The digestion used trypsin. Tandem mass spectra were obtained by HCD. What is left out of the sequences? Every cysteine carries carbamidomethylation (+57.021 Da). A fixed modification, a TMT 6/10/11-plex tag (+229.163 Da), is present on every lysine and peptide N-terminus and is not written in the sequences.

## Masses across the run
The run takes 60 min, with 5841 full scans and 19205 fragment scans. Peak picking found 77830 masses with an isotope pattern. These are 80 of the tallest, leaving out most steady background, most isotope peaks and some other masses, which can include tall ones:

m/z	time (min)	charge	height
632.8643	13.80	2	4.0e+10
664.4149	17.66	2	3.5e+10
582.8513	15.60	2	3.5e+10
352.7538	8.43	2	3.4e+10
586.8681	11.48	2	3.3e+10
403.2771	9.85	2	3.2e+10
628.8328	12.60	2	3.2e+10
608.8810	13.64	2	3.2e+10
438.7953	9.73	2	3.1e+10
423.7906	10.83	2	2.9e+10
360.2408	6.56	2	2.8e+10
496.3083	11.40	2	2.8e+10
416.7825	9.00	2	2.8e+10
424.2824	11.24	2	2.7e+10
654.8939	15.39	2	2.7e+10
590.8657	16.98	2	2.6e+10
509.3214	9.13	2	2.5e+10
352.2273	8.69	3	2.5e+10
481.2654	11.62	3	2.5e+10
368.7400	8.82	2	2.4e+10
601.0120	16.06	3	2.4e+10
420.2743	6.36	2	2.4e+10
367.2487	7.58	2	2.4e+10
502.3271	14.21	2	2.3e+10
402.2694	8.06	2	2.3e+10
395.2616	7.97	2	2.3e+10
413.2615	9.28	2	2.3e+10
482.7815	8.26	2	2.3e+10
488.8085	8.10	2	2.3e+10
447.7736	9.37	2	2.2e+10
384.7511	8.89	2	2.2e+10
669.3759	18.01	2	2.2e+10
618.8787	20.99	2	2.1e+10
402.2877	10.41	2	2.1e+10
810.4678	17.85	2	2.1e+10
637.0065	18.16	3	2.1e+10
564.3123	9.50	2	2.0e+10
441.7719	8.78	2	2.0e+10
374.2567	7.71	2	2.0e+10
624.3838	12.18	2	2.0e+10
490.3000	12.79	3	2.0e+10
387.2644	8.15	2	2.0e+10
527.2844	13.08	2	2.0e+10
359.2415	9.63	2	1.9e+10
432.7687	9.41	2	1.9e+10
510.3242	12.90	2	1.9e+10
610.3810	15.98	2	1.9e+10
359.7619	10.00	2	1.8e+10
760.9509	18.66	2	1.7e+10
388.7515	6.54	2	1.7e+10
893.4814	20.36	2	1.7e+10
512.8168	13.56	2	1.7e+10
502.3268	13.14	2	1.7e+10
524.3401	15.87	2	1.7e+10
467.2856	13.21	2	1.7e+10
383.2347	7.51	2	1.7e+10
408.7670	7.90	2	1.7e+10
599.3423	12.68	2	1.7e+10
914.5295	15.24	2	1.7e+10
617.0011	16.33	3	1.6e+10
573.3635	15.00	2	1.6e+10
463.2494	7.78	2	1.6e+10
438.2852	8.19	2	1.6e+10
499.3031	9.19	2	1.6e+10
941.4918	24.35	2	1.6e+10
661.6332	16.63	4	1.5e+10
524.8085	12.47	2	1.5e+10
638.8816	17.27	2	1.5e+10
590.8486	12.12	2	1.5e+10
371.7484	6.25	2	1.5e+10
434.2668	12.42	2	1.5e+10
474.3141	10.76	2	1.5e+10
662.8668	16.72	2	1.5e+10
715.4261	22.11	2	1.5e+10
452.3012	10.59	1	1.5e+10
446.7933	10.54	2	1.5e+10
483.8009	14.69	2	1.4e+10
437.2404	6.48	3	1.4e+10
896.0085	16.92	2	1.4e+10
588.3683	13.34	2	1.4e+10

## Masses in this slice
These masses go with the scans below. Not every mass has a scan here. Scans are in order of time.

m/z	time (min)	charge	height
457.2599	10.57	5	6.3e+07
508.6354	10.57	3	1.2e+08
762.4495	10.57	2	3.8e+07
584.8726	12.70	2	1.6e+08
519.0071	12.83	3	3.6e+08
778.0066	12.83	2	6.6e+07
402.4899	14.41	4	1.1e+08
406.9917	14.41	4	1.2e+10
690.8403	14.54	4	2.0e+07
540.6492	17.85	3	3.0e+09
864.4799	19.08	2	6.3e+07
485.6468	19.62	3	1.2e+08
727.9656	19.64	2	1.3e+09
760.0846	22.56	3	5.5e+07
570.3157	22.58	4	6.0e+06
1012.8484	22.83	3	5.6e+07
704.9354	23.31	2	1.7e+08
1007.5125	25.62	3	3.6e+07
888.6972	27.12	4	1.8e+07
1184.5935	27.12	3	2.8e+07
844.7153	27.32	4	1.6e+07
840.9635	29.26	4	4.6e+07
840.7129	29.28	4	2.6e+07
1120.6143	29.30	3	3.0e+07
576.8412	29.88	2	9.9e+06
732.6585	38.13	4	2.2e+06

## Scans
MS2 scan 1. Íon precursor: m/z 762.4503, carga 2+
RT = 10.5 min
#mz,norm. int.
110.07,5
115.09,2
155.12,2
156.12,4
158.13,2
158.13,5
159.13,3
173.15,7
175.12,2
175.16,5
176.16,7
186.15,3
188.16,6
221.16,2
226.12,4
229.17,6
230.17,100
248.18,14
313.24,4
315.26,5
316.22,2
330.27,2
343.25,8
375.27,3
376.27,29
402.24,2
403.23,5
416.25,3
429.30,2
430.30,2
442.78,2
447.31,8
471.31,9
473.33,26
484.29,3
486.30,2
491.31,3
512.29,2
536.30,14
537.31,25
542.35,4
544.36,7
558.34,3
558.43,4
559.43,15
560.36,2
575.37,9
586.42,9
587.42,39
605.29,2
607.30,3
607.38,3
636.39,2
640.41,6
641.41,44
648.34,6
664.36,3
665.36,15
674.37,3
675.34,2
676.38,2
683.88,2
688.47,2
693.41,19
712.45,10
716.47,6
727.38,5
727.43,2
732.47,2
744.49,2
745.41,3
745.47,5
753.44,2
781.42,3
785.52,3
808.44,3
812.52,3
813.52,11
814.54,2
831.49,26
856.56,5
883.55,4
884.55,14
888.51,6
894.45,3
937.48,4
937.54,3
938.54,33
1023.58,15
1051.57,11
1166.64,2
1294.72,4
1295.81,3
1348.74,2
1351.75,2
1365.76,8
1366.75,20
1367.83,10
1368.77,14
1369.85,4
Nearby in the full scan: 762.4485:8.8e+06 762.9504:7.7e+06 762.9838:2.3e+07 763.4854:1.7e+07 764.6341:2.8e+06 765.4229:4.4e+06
Match: KEN(+0.98)GYPK
P(correct): 0.99
Labelled peaks: {"cleaved tag": 230.17, "y1+": 376.27, "y2+": 473.33, "a1+": 559.43, "b1+": 587.42, "y3+": 636.39, "y4-NH3+": 676.38, "a2+": 688.47, "y4+": 693.41, "b2+": 716.47, "parent-H2O++": 753.44, "y5+": 808.44, "b3+": 831.49, "b4+": 888.51, "y6+": 937.48, "a5+": 1023.58, "b5+": 1051.57}

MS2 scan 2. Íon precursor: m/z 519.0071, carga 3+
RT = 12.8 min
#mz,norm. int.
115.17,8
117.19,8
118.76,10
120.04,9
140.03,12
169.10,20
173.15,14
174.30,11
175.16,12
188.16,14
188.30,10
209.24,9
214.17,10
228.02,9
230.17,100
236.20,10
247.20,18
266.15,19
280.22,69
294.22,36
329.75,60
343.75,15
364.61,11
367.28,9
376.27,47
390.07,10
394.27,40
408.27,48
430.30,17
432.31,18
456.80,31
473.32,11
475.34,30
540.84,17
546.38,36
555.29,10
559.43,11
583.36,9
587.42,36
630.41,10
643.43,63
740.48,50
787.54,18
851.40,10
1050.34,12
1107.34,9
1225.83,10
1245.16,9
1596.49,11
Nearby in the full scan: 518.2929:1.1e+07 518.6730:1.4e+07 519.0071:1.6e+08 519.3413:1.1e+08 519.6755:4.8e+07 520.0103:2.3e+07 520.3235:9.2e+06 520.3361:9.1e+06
Match: KVEPPAVK
P(correct): 0.99
Labelled peaks: {"PA internal": 169.10, "cleaved tag": 230.17, "PPA internal": 266.15, "b1++": 294.22, "b2++": 343.75, "y1+": 376.27, "b3++": 408.27, "b4++": 456.80, "y2+": 475.34, "b6++": 540.84, "y3+": 546.38, "a1+": 559.43, "b1+": 587.42, "y4+": 643.43, "y5+": 740.48, "a3+": 787.54}

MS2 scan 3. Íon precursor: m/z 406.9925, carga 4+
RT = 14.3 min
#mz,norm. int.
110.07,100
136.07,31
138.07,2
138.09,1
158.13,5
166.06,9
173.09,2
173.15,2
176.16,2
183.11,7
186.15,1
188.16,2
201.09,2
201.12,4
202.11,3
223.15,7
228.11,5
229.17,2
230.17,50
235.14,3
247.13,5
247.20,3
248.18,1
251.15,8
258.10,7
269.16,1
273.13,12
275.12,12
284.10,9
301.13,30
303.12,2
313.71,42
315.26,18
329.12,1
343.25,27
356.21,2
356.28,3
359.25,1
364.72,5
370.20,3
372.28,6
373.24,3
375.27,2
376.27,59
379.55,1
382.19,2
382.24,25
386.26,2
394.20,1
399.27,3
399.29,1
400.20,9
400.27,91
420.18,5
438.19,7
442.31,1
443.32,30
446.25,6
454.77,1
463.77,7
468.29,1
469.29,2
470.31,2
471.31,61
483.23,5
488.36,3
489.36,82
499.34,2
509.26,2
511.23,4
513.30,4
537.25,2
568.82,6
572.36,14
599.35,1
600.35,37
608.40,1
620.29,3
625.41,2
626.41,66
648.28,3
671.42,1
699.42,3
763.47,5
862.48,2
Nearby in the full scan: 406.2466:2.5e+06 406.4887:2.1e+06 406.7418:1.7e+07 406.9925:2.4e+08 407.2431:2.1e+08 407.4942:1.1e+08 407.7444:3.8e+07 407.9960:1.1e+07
Match: IGAEVYHHLK
P(correct): 0.99
Labelled peaks: {"Imm-H": 110.07, "Imm-Y": 136.07, "AE-CO internal": 173.09, "AE internal": 201.09, "HL-CO internal": 223.15, "cleaved tag": 230.17, "HH-CO internal": 247.13, "HL internal": 251.15, "YH-CO internal": 273.13, "HH internal": 275.12, "YH internal": 301.13, "y3++": 313.71, "a1+": 315.26, "b1+": 343.25, "y1-NH3+": 359.25, "a2+": 372.28, "y1+": 376.27, "y4++": 382.24, "VYH internal": 400.20, "b2+": 400.27, "YHH internal": 438.19, "a3+": 443.32, "y5++": 463.77, "b3+": 471.31, "y2+": 489.36, "y6++": 513.30, "VYHH internal": 537.25, "y7-H2O++": 568.82, "a4+": 572.36, "b4+": 600.35, "y3-H2O+": 608.40, "y3+": 626.41, "a5+": 671.42, "b5+": 699.42, "y4+": 763.47, "b6+": 862.48}

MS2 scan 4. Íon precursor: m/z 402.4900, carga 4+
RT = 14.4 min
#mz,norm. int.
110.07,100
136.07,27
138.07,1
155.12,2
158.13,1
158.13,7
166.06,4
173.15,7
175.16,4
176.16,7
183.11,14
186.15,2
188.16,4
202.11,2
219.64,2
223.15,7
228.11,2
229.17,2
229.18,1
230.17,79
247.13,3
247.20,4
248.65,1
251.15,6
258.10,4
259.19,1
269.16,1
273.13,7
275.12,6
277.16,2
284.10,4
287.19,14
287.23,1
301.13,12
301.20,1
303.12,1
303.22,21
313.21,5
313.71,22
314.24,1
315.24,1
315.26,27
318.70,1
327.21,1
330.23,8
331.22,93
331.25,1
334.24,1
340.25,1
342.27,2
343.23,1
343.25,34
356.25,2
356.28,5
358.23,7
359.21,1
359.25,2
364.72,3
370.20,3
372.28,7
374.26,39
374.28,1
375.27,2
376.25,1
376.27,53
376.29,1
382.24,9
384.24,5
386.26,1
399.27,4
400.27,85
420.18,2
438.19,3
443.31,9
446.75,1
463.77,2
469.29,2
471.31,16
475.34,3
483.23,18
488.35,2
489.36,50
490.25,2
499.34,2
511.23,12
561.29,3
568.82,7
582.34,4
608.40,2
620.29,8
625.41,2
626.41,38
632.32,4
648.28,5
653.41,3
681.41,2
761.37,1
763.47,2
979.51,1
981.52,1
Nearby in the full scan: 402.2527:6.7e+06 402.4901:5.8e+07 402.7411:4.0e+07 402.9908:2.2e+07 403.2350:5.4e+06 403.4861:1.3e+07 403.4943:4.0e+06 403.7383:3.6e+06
Relative to scan 3, this peptide measures about 18.01 Da lighter. Shared peaks include that scan's b3+, y1+, y2+, y3+, y3++, y4+, y4++ and y5++. Moved by the same mass: that scan's b4+ to 582.34, b5+ to 681.41.
Match: IGAE(-18.01)VYHHLK
P(correct): 0.90
Labelled peaks: {"Imm-H": 110.07, "Imm-Y": 136.07, "HL-CO internal": 223.15, "cleaved tag": 230.17, "HH-CO internal": 247.13, "HL internal": 251.15, "YH-CO internal": 273.13, "HH internal": 275.12, "YH internal": 301.13, "y3++": 313.71, "a1+": 315.26, "b1+": 343.25, "y1-NH3+": 359.25, "a2+": 372.28, "y1+": 376.27, "y4++": 382.24, "b2+": 400.27, "YHH internal": 438.19, "a3+": 443.31, "y5++": 463.77, "b3+": 471.31, "y2+": 489.36, "E(-18.01)VYH internal": 511.23, "y7++": 568.82, "b4+": 582.34, "y3-H2O+": 608.40, "y3+": 626.41, "a5+": 653.41, "b5+": 681.41, "y4+": 763.47}

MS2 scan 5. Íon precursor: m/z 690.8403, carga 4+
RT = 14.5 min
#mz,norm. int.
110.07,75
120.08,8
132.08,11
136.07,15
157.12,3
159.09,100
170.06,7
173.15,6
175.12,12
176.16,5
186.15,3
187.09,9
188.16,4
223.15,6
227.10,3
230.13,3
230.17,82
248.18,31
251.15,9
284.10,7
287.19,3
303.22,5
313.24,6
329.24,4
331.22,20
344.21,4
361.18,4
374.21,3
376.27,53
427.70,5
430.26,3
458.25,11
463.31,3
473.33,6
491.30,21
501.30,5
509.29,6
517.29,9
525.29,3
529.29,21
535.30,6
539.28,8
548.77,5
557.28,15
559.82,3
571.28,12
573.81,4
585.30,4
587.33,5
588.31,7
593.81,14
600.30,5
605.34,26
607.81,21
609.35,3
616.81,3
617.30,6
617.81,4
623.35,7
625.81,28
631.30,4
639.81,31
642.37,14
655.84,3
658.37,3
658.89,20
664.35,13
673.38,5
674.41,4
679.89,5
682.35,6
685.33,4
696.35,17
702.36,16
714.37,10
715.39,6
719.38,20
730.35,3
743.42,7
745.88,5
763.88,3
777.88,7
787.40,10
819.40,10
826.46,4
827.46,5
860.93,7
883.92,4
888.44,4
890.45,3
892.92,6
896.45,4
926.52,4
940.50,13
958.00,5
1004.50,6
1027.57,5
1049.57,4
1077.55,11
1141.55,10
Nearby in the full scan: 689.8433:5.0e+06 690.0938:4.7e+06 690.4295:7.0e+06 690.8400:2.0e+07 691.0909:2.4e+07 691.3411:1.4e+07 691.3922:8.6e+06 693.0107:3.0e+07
Match: NNAITM(+15.99)NHHLYTEAWNNDK
P(correct): 0.99
Labelled peaks: {"Imm-H": 110.07, "Imm-Y": 136.07, "Imm-W": 159.09, "HL-CO internal": 223.15, "cleaved tag": 230.17, "HL internal": 251.15, "b1+": 344.21, "y1+": 376.27, "a2+": 430.26, "b2+": 458.25, "y2+": 491.30, "a3+": 501.30, "b3+": 529.29, "b8++": 571.28, "y3-H2O+": 587.33, "y3-NH3+": 588.31, "y3+": 605.34, "b9-NH3++": 631.30, "b9++": 639.81, "b4+": 642.37, "y9++": 685.33, "b10++": 696.35, "y4-NH3+": 702.36, "y4+": 719.38, "b5+": 743.42, "b11++": 777.88, "b12-H2O++": 819.40, "b6-CH4SO+": 826.46, "b13-H2O++": 883.92, "y5-NH3+": 888.44, "b6+": 890.45, "b13++": 892.92, "b7-CH4SO+": 940.50, "b7+": 1004.50, "b8-CH4SO+": 1077.55, "b8+": 1141.55}

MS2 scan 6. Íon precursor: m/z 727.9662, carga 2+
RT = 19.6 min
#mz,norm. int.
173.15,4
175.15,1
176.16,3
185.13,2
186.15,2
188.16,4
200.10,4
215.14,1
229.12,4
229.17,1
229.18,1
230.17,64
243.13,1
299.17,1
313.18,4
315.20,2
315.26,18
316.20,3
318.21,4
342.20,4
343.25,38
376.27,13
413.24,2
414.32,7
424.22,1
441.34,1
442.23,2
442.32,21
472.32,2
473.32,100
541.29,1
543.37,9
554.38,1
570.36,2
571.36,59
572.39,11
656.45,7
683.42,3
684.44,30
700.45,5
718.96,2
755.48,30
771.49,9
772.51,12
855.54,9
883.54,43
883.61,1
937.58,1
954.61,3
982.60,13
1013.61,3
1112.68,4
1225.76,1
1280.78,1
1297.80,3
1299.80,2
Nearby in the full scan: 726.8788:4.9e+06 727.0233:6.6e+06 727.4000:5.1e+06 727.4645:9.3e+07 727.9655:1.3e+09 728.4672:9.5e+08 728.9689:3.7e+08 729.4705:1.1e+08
Match: LVEIAQVPK
P(correct): 0.99
Labelled peaks: {"IA internal": 185.13, "AQ internal": 200.10, "EI-CO internal": 215.14, "VE internal": 229.12, "cleaved tag": 230.17, "EI internal": 243.13, "AQV internal": 299.17, "IAQ internal": 313.18, "a1+": 315.26, "VEI internal": 342.20, "b1+": 343.25, "y1+": 376.27, "VEIA internal": 413.24, "a2+": 414.32, "EIAQ internal": 442.23, "b2+": 442.32, "y2+": 473.32, "a3+": 543.37, "y3-H2O+": 554.38, "b3+": 571.36, "y3+": 572.39, "a4+": 656.45, "y4-NH3+": 683.42, "b4+": 684.44, "y4+": 700.45, "parent-H2O++": 718.96, "b5+": 755.48, "y5+": 771.49, "a6+": 855.54, "b6+": 883.54, "a7+": 954.61, "b7+": 982.60, "y7+": 1013.61, "y8+": 1112.68}

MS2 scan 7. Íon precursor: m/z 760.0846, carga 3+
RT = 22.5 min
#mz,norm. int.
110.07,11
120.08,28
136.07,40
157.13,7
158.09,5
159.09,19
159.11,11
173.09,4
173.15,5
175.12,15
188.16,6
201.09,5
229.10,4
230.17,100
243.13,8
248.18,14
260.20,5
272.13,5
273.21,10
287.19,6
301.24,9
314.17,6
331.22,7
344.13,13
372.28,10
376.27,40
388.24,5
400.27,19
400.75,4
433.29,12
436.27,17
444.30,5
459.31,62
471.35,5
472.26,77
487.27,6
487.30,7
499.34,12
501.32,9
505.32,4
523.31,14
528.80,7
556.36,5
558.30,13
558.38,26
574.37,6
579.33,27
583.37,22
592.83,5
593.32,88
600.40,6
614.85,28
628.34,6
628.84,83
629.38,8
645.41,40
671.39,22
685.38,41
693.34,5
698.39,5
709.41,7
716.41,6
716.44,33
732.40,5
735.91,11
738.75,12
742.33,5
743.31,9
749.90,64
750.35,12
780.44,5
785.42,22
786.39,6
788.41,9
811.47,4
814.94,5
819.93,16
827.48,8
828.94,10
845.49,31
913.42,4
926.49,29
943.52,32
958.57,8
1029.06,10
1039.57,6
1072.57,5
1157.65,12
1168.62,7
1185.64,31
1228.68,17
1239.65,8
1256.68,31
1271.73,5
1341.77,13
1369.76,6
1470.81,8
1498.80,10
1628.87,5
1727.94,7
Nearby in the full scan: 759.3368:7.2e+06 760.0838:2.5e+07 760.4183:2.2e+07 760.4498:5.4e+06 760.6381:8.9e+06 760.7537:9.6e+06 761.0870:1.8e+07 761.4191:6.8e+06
Match: TIRPMDIEAIEASVM(+15.99)K
P(correct): 0.99
Labelled peaks: {"EA-CO internal": 173.09, "EA internal": 201.09, "PM internal": 229.10, "cleaved tag": 230.17, "IE internal": 243.13, "IEA internal": 314.17, "b1+": 331.22, "PMD internal": 344.13, "y1+": 376.27, "b2+": 444.30, "y2-CH4SO+": 459.31, "b6++": 472.26, "y2+": 523.31, "b7++": 528.80, "y3-CH4SO+": 558.38, "b3-NH3+": 583.37, "b8++": 593.32, "b3+": 600.40, "b9++": 628.84, "y4-CH4SO+": 645.41, "b10++": 685.38, "y4+": 709.41, "y5-CH4SO+": 716.44, "parent-CH4SO+++": 738.75, "b11++": 749.90, "y5+": 780.44, "b12++": 785.42, "b5-NH3+": 811.47, "b13-H2O++": 819.93, "b13++": 828.94, "y6-CH4SO+": 845.49, "b6-NH3+": 926.49, "b6+": 943.52, "y7-CH4SO+": 958.57, "b7-NH3+": 1039.57, "a8+": 1157.65, "b8-NH3+": 1168.62, "b8+": 1185.64, "a9+": 1228.68, "b9-NH3+": 1239.65, "b9+": 1256.68, "y10-CH4SO+": 1271.73, "a10+": 1341.77, "b10+": 1369.76, "a11+": 1470.81, "b11+": 1498.80}

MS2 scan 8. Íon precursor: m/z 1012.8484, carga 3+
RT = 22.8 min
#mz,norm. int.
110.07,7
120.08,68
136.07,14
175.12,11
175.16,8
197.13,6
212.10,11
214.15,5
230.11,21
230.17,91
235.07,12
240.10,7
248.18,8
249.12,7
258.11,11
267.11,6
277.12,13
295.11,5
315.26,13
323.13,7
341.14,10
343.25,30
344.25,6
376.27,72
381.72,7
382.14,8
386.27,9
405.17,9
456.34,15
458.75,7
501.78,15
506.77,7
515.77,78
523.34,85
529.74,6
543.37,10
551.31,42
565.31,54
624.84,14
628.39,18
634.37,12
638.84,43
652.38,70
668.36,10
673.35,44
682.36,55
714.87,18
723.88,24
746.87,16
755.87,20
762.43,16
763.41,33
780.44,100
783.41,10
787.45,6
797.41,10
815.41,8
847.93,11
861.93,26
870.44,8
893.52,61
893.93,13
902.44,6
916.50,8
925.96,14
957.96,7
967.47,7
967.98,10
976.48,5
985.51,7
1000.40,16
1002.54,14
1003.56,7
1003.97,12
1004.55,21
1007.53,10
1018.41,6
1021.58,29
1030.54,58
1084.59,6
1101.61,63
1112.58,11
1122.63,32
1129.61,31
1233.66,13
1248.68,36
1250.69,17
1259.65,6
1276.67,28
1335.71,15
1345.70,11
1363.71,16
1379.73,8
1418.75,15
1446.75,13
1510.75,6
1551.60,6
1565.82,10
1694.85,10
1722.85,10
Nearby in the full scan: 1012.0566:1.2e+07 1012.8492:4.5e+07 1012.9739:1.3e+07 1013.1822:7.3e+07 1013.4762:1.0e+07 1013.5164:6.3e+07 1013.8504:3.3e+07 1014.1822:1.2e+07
Match: RLEGGSSNVFSM(+15.99)FEQTQIQEFK
P(correct): 0.50
Alternatives: RIEGGSSNVFSM(+15.99)FEQTQIQEFK (confidence 0.50)
Labelled peaks, taking the likeliest candidate: {"Imm-F": 120.08, "QT-H2O internal": 212.10, "QT internal": 230.11, "cleaved tag": 230.17, "SM(+15.99) internal": 235.07, "EQ-H2O internal": 240.10, "FE-CO internal": 249.12, "EQ internal": 258.11, "M(+15.99)F-CO internal": 267.11, "FE internal": 277.12, "M(+15.99)F internal": 295.11, "y1+": 376.27, "y4-H2O++": 381.72, "FSM(+15.99) internal": 382.14, "b1+": 386.27, "FEQ internal": 405.17, "b7++": 458.75, "b8-H2O++": 506.77, "b8++": 515.77, "y2+": 523.34, "b9++": 565.31, "b3+": 628.39, "y3-H2O+": 634.37, "b10++": 638.84, "y3+": 652.38, "b11-H2O++": 673.35, "b11++": 682.36, "b12-H2O++": 746.87, "b12++": 755.87, "y4-H2O+": 762.43, "y4-NH3+": 763.41, "y4+": 780.44, "y5+": 893.52, "b14++": 893.93, "b7+": 916.50, "b15++": 957.96, "a8+": 1002.54, "y6-NH3+": 1004.55, "y6+": 1021.58, "b8+": 1030.54, "a9+": 1101.61, "b9-NH3+": 1112.58, "y7+": 1122.63, "b9+": 1129.61, "y8-NH3+": 1233.66, "a10+": 1248.68, "y8+": 1250.69, "b10-NH3+": 1259.65, "b10+": 1276.67, "a11+": 1335.71, "b11-H2O+": 1345.70, "b11+": 1363.71, "y9+": 1379.73, "b12-CH4SO+": 1446.75, "b12+": 1510.75, "b14-CH4SO+": 1722.85}

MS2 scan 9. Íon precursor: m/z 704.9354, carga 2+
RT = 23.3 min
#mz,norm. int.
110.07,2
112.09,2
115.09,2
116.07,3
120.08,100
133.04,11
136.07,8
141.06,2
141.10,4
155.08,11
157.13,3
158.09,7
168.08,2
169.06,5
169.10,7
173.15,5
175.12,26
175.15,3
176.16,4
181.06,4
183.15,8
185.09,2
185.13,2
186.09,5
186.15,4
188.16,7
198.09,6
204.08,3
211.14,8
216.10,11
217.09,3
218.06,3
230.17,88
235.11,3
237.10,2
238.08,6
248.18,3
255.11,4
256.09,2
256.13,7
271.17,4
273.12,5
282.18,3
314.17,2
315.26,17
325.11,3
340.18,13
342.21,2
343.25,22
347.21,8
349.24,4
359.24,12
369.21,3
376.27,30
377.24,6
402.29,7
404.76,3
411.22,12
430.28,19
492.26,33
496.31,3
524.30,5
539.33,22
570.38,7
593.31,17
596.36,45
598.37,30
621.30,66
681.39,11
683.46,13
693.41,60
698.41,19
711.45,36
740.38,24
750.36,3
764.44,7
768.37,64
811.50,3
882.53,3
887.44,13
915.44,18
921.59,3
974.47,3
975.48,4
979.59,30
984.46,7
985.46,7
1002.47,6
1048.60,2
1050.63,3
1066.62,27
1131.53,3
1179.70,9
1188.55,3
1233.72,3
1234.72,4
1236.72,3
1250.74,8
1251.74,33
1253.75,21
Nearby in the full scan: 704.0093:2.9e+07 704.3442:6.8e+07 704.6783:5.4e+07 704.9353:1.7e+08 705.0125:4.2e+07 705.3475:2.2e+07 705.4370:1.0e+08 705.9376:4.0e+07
Match: LSPAIPLEALR
P(correct): 0.99
Labelled peaks: {"Imm-R-NH3": 112.09, "y1-NH3+": 158.09, "y1+": 175.12, "cleaved tag": 230.17, "SPA internal": 256.13, "y2-NH3+": 271.17, "PAI internal": 282.18, "LEA internal": 314.17, "a1+": 315.26, "PLE internal": 340.18, "y3-NH3+": 342.21, "b1+": 343.25, "y3+": 359.24, "SPAI internal": 369.21, "a2+": 402.29, "PLEA internal": 411.22, "b2+": 430.28, "PLEAL internal": 524.30, "a4+": 570.38, "b4+": 598.37, "y6-NH3+": 681.39, "a5+": 683.46, "y6+": 698.41, "b5+": 711.45, "y7+": 811.50, "y8+": 882.53, "b7+": 921.59, "y9+": 979.59, "y10-H2O+": 1048.60, "b8+": 1050.63, "y10+": 1066.62}

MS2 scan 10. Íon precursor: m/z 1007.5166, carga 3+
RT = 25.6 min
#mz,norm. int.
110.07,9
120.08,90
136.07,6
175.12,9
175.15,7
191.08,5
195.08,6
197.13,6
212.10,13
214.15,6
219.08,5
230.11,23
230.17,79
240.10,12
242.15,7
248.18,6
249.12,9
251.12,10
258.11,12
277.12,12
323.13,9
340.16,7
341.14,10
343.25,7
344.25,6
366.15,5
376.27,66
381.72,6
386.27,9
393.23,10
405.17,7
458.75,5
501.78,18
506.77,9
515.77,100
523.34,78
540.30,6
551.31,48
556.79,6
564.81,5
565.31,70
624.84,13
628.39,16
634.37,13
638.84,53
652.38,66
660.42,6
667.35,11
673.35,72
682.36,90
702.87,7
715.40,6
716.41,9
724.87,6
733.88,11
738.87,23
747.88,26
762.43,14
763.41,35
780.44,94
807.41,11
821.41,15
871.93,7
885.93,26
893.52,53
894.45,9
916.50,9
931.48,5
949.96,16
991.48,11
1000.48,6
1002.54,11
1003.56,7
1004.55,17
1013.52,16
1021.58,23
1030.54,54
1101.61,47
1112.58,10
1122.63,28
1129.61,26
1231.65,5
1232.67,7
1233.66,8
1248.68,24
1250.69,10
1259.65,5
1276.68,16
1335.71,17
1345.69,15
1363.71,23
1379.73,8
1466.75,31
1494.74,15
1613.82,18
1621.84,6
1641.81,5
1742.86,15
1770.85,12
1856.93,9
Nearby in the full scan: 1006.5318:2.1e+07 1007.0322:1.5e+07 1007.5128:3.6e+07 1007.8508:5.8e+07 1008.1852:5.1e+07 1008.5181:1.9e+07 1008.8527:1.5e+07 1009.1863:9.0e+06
Match: RLEGGSSNVFSMFEQTQIQEFK
P(correct): 0.50
Alternatives: RIEGGSSNVFSMFEQTQIQEFK (confidence 0.50)
Labelled peaks, taking the likeliest candidate: {"Imm-F": 120.08, "SM-CO internal": 191.08, "QT-H2O internal": 212.10, "QI-CO internal": 214.15, "SM internal": 219.08, "QT internal": 230.11, "cleaved tag": 230.17, "EQ-H2O internal": 240.10, "QI internal": 242.15, "FE-CO internal": 249.12, "EQ internal": 258.11, "FE internal": 277.12, "FSM internal": 366.15, "y1+": 376.27, "y4-H2O++": 381.72, "b1+": 386.27, "FEQ internal": 405.17, "b7++": 458.75, "b8-H2O++": 506.77, "b8++": 515.77, "y2+": 523.34, "b9-NH3++": 556.79, "b9++": 565.31, "b3+": 628.39, "y3-H2O+": 634.37, "b10++": 638.84, "y3+": 652.38, "b11-H2O++": 673.35, "b11++": 682.36, "b12-H2O++": 738.87, "b12++": 747.88, "y4-H2O+": 762.43, "y4-NH3+": 763.41, "y4+": 780.44, "b13++": 821.41, "b14++": 885.93, "y5+": 893.52, "b7+": 916.50, "b15++": 949.96, "b16-H2O++": 991.48, "b16++": 1000.48, "a8+": 1002.54, "y6-H2O+": 1003.56, "y6-NH3+": 1004.55, "b8-NH3+": 1013.52, "y6+": 1021.58, "b8+": 1030.54, "a9+": 1101.61, "b9-NH3+": 1112.58, "y7+": 1122.63, "b9+": 1129.61, "y8-H2O+": 1232.67, "y8-NH3+": 1233.66, "a10+": 1248.68, "y8+": 1250.69, "b10-NH3+": 1259.65, "b10+": 1276.68, "a11+": 1335.71, "b11-H2O+": 1345.69, "b11+": 1363.71, "y9+": 1379.73, "a12+": 1466.75, "b12+": 1494.74, "a13+": 1613.82, "b13+": 1641.81, "a14+": 1742.86, "b14+": 1770.85}

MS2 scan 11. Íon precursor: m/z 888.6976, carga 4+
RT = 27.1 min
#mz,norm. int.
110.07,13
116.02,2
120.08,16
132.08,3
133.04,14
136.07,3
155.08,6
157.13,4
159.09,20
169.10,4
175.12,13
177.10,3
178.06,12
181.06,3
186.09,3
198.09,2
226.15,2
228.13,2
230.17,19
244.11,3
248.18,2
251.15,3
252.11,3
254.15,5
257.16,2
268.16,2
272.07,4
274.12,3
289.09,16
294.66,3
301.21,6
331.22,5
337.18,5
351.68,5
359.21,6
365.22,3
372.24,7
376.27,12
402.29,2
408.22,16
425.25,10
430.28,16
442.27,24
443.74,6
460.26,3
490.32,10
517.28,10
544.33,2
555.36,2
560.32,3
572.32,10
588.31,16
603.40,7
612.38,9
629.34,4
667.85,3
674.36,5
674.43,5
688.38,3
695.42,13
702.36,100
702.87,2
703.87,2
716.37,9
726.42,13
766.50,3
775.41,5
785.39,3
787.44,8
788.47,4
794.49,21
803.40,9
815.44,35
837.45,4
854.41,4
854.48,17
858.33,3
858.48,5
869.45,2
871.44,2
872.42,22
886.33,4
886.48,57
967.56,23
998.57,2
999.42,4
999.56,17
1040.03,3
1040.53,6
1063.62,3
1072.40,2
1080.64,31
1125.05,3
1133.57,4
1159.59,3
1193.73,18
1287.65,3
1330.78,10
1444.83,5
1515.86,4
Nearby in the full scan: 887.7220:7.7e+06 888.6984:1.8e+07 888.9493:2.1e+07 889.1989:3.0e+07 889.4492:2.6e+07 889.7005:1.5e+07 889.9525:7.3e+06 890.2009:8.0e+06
Match: ETGANLAICQWGFDDEANHLLLQNGLPAVR
P(correct): 0.99
Labelled peaks: {"Imm-H": 110.07, "Imm-F": 120.08, "Imm-C(cam)": 133.04, "Imm-W": 159.09, "PA internal": 169.10, "y1+": 175.12, "AN internal": 186.09, "NL internal": 228.13, "cleaved tag": 230.17, "WG internal": 244.11, "HL internal": 251.15, "NH internal": 252.11, "y2-NH3+": 257.16, "GLP internal": 268.16, "IC internal": 274.12, "CQ internal": 289.09, "a1+": 331.22, "b1+": 359.21, "y4-NH3+": 425.25, "y4+": 442.27, "b2+": 460.26, "b3+": 517.28, "y5+": 555.36, "a4+": 560.32, "b4+": 588.31, "y6+": 612.38, "a5+": 674.36, "b5+": 702.36, "y7+": 726.42, "a6+": 787.44, "b6+": 815.44, "y8-NH3+": 837.45, "y8+": 854.48, "a7+": 858.48, "b7-NH3+": 869.45, "b7+": 886.48, "y9+": 967.56, "b8+": 999.56, "y19++": 1040.03, "y19++ isotope": 1040.53, "y10-NH3+": 1063.62, "y10+": 1080.64, "b9+": 1159.59, "y11+": 1193.73, "b10+": 1287.65, "y12+": 1330.78, "y13+": 1444.83, "y14+": 1515.86}

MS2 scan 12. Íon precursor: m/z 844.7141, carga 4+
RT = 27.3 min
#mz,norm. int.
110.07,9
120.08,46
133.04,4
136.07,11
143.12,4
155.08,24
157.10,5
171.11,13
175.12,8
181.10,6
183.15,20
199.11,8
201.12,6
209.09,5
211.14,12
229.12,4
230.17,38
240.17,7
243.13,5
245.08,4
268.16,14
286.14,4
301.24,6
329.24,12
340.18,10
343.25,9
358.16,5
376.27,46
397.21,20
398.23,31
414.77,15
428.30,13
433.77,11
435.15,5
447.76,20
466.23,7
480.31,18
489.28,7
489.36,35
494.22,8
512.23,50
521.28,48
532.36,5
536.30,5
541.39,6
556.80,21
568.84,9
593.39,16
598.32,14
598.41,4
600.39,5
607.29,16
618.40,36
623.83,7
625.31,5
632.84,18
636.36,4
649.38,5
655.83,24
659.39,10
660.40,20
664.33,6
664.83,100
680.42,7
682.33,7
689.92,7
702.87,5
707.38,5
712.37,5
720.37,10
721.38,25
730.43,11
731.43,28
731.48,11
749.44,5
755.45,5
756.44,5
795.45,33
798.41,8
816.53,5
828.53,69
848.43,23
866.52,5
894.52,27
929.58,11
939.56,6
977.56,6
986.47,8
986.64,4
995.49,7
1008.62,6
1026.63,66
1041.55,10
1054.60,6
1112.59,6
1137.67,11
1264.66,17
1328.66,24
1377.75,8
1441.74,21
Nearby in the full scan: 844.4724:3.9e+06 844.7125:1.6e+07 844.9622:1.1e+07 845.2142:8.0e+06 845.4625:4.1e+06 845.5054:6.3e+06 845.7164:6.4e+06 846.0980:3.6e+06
Match: IHISDVM(+15.99)ATDLPGLEDLGVQPTPLELK
P(correct): 0.99
Labelled peaks: {"Imm-H": 110.07, "GL-CO internal": 143.12, "PG internal": 155.08, "GV internal": 157.10, "GL internal": 171.11, "PT-H2O internal": 181.10, "LP-CO internal": 183.15, "PT internal": 199.11, "IS internal": 201.12, "LP internal": 211.14, "DL internal": 229.12, "cleaved tag": 230.17, "LE internal": 243.13, "ED internal": 245.08, "LPG internal": 268.16, "DLG internal": 286.14, "PLE internal": 340.18, "b1+": 343.25, "LED internal": 358.16, "y1+": 376.27, "PGLE internal": 397.21, "b5++": 398.23, "y5++": 414.77, "M(+15.99)ATD internal": 435.15, "b6++": 447.76, "b2+": 480.31, "y2+": 489.36, "PGLED internal": 512.23, "b7++": 521.28, "b8++": 556.80, "y8-H2O++": 568.84, "b3+": 593.39, "b9-H2O++": 598.32, "y3-H2O+": 600.39, "y3+": 618.40, "PGLEDL internal": 625.31, "b10-H2O++": 655.83, "b10++": 664.83, "b4+": 680.42, "b11-H2O++": 712.37, "b11++": 721.38, "y4+": 731.48, "b5+": 795.45, "b13++": 798.41, "y5+": 828.53, "a6+": 866.52, "b6+": 894.52, "y6+": 929.58, "b7-CH4SO+": 977.56, "y7-H2O+": 1008.62, "y7+": 1026.63, "b7+": 1041.55, "b8+": 1112.59, "y8-NH3+": 1137.67, "b10-CH4SO+": 1264.66, "b10+": 1328.66, "b11-CH4SO+": 1377.75, "b11+": 1441.74}
Another precursor seems to contribute: FDDLQFFENCGGGSFGSVYR, charge 3, m/z 844.38; its peaks: y1+ 175.12, b3+ 607.29, b4+ 720.37, b5+ 848.43, y10+ 986.47, b6+ 995.49

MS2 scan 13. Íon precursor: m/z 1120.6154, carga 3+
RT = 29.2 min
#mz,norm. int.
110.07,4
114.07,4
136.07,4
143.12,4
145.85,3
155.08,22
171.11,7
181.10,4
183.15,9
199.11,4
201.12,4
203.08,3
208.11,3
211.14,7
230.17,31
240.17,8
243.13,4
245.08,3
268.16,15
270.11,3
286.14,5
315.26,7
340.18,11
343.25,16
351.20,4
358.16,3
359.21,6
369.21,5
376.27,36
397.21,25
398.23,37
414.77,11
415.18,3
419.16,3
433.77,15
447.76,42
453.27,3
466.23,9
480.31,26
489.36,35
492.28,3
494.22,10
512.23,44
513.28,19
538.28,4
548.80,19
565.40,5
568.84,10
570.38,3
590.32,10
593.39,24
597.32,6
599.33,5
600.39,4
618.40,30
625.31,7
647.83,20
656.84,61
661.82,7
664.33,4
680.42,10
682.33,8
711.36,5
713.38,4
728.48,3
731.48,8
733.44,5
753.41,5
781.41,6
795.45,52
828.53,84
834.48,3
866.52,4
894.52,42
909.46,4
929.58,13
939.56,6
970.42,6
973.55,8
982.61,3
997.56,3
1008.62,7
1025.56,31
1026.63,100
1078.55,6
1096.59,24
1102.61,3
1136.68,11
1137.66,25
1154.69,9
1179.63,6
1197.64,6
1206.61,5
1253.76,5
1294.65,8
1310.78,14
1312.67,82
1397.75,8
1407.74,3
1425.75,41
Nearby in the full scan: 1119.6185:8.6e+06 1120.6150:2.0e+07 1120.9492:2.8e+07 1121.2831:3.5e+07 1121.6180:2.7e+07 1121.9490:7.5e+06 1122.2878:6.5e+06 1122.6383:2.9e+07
Against scan 12, the neutral mass is about 16.00 Da lighter. The peaks in common include that scan's y1+, y2+, y3+, y4+, y5+, y5++, y6+ and y7+. Shifted by that mass, divided by the ion's charge: scan 12's b7+ to 1025.56, b7++ to 513.28, b8+ to 1096.59, b8++ to 548.80, b10+ to 1312.67.
Match: IHISDVMATDLPGLEDLGVQPTPLELK
P(correct): 0.99
Labelled peaks: {"Imm-H": 110.07, "GL-CO internal": 143.12, "PG internal": 155.08, "GL internal": 171.11, "PT-H2O internal": 181.10, "LP-CO internal": 183.15, "PT internal": 199.11, "IS internal": 201.12, "MA internal": 203.08, "LP internal": 211.14, "cleaved tag": 230.17, "LE internal": 243.13, "ED internal": 245.08, "LPG internal": 268.16, "DLG internal": 286.14, "a1+": 315.26, "PLE internal": 340.18, "b1+": 343.25, "LED internal": 358.16, "y1+": 376.27, "PGLE internal": 397.21, "b5++": 398.23, "y5++": 414.77, "GLED internal": 415.18, "MATD internal": 419.16, "b6++": 447.76, "PLEL internal": 453.27, "b2+": 480.31, "y2+": 489.36, "PGLED internal": 512.23, "b7++": 513.28, "PTPLE internal": 538.28, "b8++": 548.80, "a3+": 565.40, "y8-H2O++": 568.84, "b9-H2O++": 590.32, "b3+": 593.39, "b9++": 599.33, "y3-H2O+": 600.39, "y3+": 618.40, "PGLEDL internal": 625.31, "b10-H2O++": 647.83, "b10++": 656.84, "b4+": 680.42, "b11++": 713.38, "y4+": 731.48, "b13-H2O++": 781.41, "b5+": 795.45, "y5+": 828.53, "a6+": 866.52, "b6+": 894.52, "y6+": 929.58, "a7+": 997.56, "y7-H2O+": 1008.62, "b7+": 1025.56, "y7+": 1026.63, "b8+": 1096.59, "y8-H2O+": 1136.68, "y8-NH3+": 1137.66, "y8+": 1154.69, "b9-H2O+": 1179.63, "b9+": 1197.64, "y9+": 1253.76, "b10-H2O+": 1294.65, "y10+": 1310.78, "b10+": 1312.67, "a11+": 1397.75, "b11-H2O+": 1407.74, "b11+": 1425.75}

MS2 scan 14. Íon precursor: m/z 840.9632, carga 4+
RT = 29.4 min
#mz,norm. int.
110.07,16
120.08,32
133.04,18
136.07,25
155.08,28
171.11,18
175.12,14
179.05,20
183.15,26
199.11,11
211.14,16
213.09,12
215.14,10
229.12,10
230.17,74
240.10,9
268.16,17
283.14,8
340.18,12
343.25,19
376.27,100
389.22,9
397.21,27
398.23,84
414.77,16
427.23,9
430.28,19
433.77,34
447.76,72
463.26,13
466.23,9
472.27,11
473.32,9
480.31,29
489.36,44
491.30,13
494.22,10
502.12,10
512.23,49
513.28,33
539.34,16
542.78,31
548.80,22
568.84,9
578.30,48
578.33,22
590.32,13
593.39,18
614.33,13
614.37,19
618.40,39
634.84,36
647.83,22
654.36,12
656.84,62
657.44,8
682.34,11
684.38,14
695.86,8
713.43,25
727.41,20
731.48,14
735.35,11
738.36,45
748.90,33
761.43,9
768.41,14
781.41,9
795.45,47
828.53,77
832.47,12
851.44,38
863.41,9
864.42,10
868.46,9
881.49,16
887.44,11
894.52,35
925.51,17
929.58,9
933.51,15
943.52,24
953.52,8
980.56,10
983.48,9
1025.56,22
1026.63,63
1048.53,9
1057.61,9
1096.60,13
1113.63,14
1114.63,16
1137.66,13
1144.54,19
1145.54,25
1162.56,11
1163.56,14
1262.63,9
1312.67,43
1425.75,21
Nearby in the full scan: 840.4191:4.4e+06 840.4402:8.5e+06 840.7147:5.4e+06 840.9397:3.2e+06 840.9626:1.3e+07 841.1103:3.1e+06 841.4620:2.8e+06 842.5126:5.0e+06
Match: IHISDVMATDLPGLEDLGVQPTPLELK at M+1
P(correct): 0.99
Labelled peaks: {"Imm-H": 110.07, "PG internal": 155.08, "GL internal": 171.11, "LP-CO internal": 183.15, "PT internal": 199.11, "LP internal": 211.14, "DL internal": 229.12, "cleaved tag": 230.17, "LPG internal": 268.16, "PLE internal": 340.18, "b1+": 343.25, "y1+": 376.27, "b5-H2O++": 389.22, "PGLE internal": 397.21, "b5++": 398.23, "y5++": 414.77, "b6++": 447.76, "b2+": 480.31, "y2+": 489.36, "PGLED internal": 512.23, "b7++": 513.28, "b8++": 548.80, "y8-H2O++": 568.84, "b9-H2O++": 590.32, "b3+": 593.39, "y3+": 618.40, "b10-H2O++": 647.83, "b10++": 656.84, "y4+": 731.48, "y12-NH3++": 761.43, "b13-H2O++": 781.41, "b5+": 795.45, "y5+": 828.53, "b6+": 894.52, "y6+": 929.58, "b7+": 1025.56, "y7+": 1026.63, "b8+": 1096.60, "y8-NH3+": 1137.66, "b10+": 1312.67, "b11+": 1425.75}

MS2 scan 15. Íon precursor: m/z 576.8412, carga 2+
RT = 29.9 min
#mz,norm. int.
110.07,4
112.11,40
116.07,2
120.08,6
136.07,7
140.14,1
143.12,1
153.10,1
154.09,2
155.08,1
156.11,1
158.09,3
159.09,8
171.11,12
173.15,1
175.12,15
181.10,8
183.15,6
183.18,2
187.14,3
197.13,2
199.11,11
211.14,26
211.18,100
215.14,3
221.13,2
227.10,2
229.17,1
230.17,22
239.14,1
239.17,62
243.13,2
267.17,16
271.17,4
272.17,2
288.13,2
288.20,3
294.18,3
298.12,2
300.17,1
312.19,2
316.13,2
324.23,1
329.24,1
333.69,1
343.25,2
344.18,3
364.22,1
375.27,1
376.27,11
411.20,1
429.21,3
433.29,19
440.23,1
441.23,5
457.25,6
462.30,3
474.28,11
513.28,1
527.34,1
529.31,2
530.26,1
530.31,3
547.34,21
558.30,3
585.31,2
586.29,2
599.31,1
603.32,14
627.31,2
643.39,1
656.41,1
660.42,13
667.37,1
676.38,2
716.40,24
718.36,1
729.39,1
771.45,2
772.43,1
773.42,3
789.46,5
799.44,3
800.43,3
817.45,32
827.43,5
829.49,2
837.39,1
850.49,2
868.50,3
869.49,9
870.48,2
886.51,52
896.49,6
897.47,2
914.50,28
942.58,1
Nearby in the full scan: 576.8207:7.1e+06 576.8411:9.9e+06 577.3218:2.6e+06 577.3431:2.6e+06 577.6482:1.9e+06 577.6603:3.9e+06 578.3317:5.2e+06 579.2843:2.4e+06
Match: none found

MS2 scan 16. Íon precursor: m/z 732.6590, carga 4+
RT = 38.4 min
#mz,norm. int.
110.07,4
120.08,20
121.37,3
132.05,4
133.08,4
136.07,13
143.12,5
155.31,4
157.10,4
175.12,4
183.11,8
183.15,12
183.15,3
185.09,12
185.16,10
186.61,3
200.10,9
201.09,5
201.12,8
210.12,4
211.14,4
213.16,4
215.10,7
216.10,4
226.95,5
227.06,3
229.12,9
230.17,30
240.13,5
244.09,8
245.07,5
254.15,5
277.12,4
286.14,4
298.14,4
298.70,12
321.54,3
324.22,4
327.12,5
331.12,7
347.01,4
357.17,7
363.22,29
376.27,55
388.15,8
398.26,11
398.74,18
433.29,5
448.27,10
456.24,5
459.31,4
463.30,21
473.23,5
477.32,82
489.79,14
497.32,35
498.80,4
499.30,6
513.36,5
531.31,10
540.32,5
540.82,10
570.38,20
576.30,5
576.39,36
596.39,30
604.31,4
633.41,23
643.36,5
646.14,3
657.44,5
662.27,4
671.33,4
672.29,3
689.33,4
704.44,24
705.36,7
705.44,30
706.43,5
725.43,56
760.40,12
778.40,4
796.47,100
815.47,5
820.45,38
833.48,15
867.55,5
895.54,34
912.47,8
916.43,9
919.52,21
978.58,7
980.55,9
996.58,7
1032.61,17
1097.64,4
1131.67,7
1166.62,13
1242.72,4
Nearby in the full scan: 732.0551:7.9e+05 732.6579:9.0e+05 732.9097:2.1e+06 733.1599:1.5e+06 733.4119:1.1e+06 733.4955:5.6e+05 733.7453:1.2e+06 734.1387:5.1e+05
Match: PAVVEAVTTAGSQDIQVLVDEVTK
P(correct): 0.99
Labelled peaks: {"VT-H2O internal": 183.11, "VL-CO internal": 185.16, "EA internal": 201.09, "VT internal": 201.12, "VL internal": 213.16, "VD internal": 215.10, "SQ internal": 216.10, "DE-H2O internal": 227.06, "VE internal": 229.12, "cleaved tag": 230.17, "QD internal": 244.09, "DE internal": 245.07, "SQD internal": 331.12, "QDI internal": 357.17, "y1+": 376.27, "GSQD internal": 388.15, "b2+": 398.26, "DIQV internal": 456.24, "y2-H2O+": 459.31, "y2+": 477.32, "b3+": 497.32, "y3+": 576.39, "b4+": 596.39, "b5+": 725.43, "b6+": 796.47, "y5+": 820.45, "b7+": 895.54, "y6+": 919.52, "b8-H2O+": 978.58, "b8+": 996.58, "y7+": 1032.61, "b9+": 1097.64, "y8+": 1131.67, "y20++": 1166.62}

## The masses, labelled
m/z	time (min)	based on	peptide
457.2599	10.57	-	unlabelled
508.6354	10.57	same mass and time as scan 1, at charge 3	KEN(+0.98)GYPK
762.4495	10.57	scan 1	KEN(+0.98)GYPK
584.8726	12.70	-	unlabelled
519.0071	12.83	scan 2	KVEPPAVK
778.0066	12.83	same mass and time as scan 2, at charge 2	KVEPPAVK
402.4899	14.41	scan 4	IGAE(-18.01)VYHHLK
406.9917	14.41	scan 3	IGAEVYHHLK
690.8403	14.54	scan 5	NNAITM(+15.99)NHHLYTEAWNNDK
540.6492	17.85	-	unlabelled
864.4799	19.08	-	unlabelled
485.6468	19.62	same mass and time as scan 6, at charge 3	LVEIAQVPK
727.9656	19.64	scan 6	LVEIAQVPK
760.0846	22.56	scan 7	TIRPMDIEAIEASVM(+15.99)K
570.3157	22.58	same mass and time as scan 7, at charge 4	TIRPMDIEAIEASVM(+15.99)K
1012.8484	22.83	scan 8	RLEGGSSNVFSM(+15.99)FEQTQIQEFK (I or L uncertain)
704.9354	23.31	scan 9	LSPAIPLEALR
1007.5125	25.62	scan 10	RLEGGSSNVFSMFEQTQIQEFK (I or L uncertain)
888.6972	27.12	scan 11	ETGANLAICQWGFDDEANHLLLQNGLPAVR
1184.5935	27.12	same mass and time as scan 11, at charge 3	ETGANLAICQWGFDDEANHLLLQNGLPAVR
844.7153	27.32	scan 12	IHISDVM(+15.99)ATDLPGLEDLGVQPTPLELK
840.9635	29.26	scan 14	IHISDVMATDLPGLEDLGVQPTPLELK at M+1
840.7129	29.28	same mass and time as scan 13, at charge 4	IHISDVMATDLPGLEDLGVQPTPLELK
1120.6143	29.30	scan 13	IHISDVMATDLPGLEDLGVQPTPLELK
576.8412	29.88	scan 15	unlabelled
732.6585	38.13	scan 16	PAVVEAVTTAGSQDIQVLVDEVTK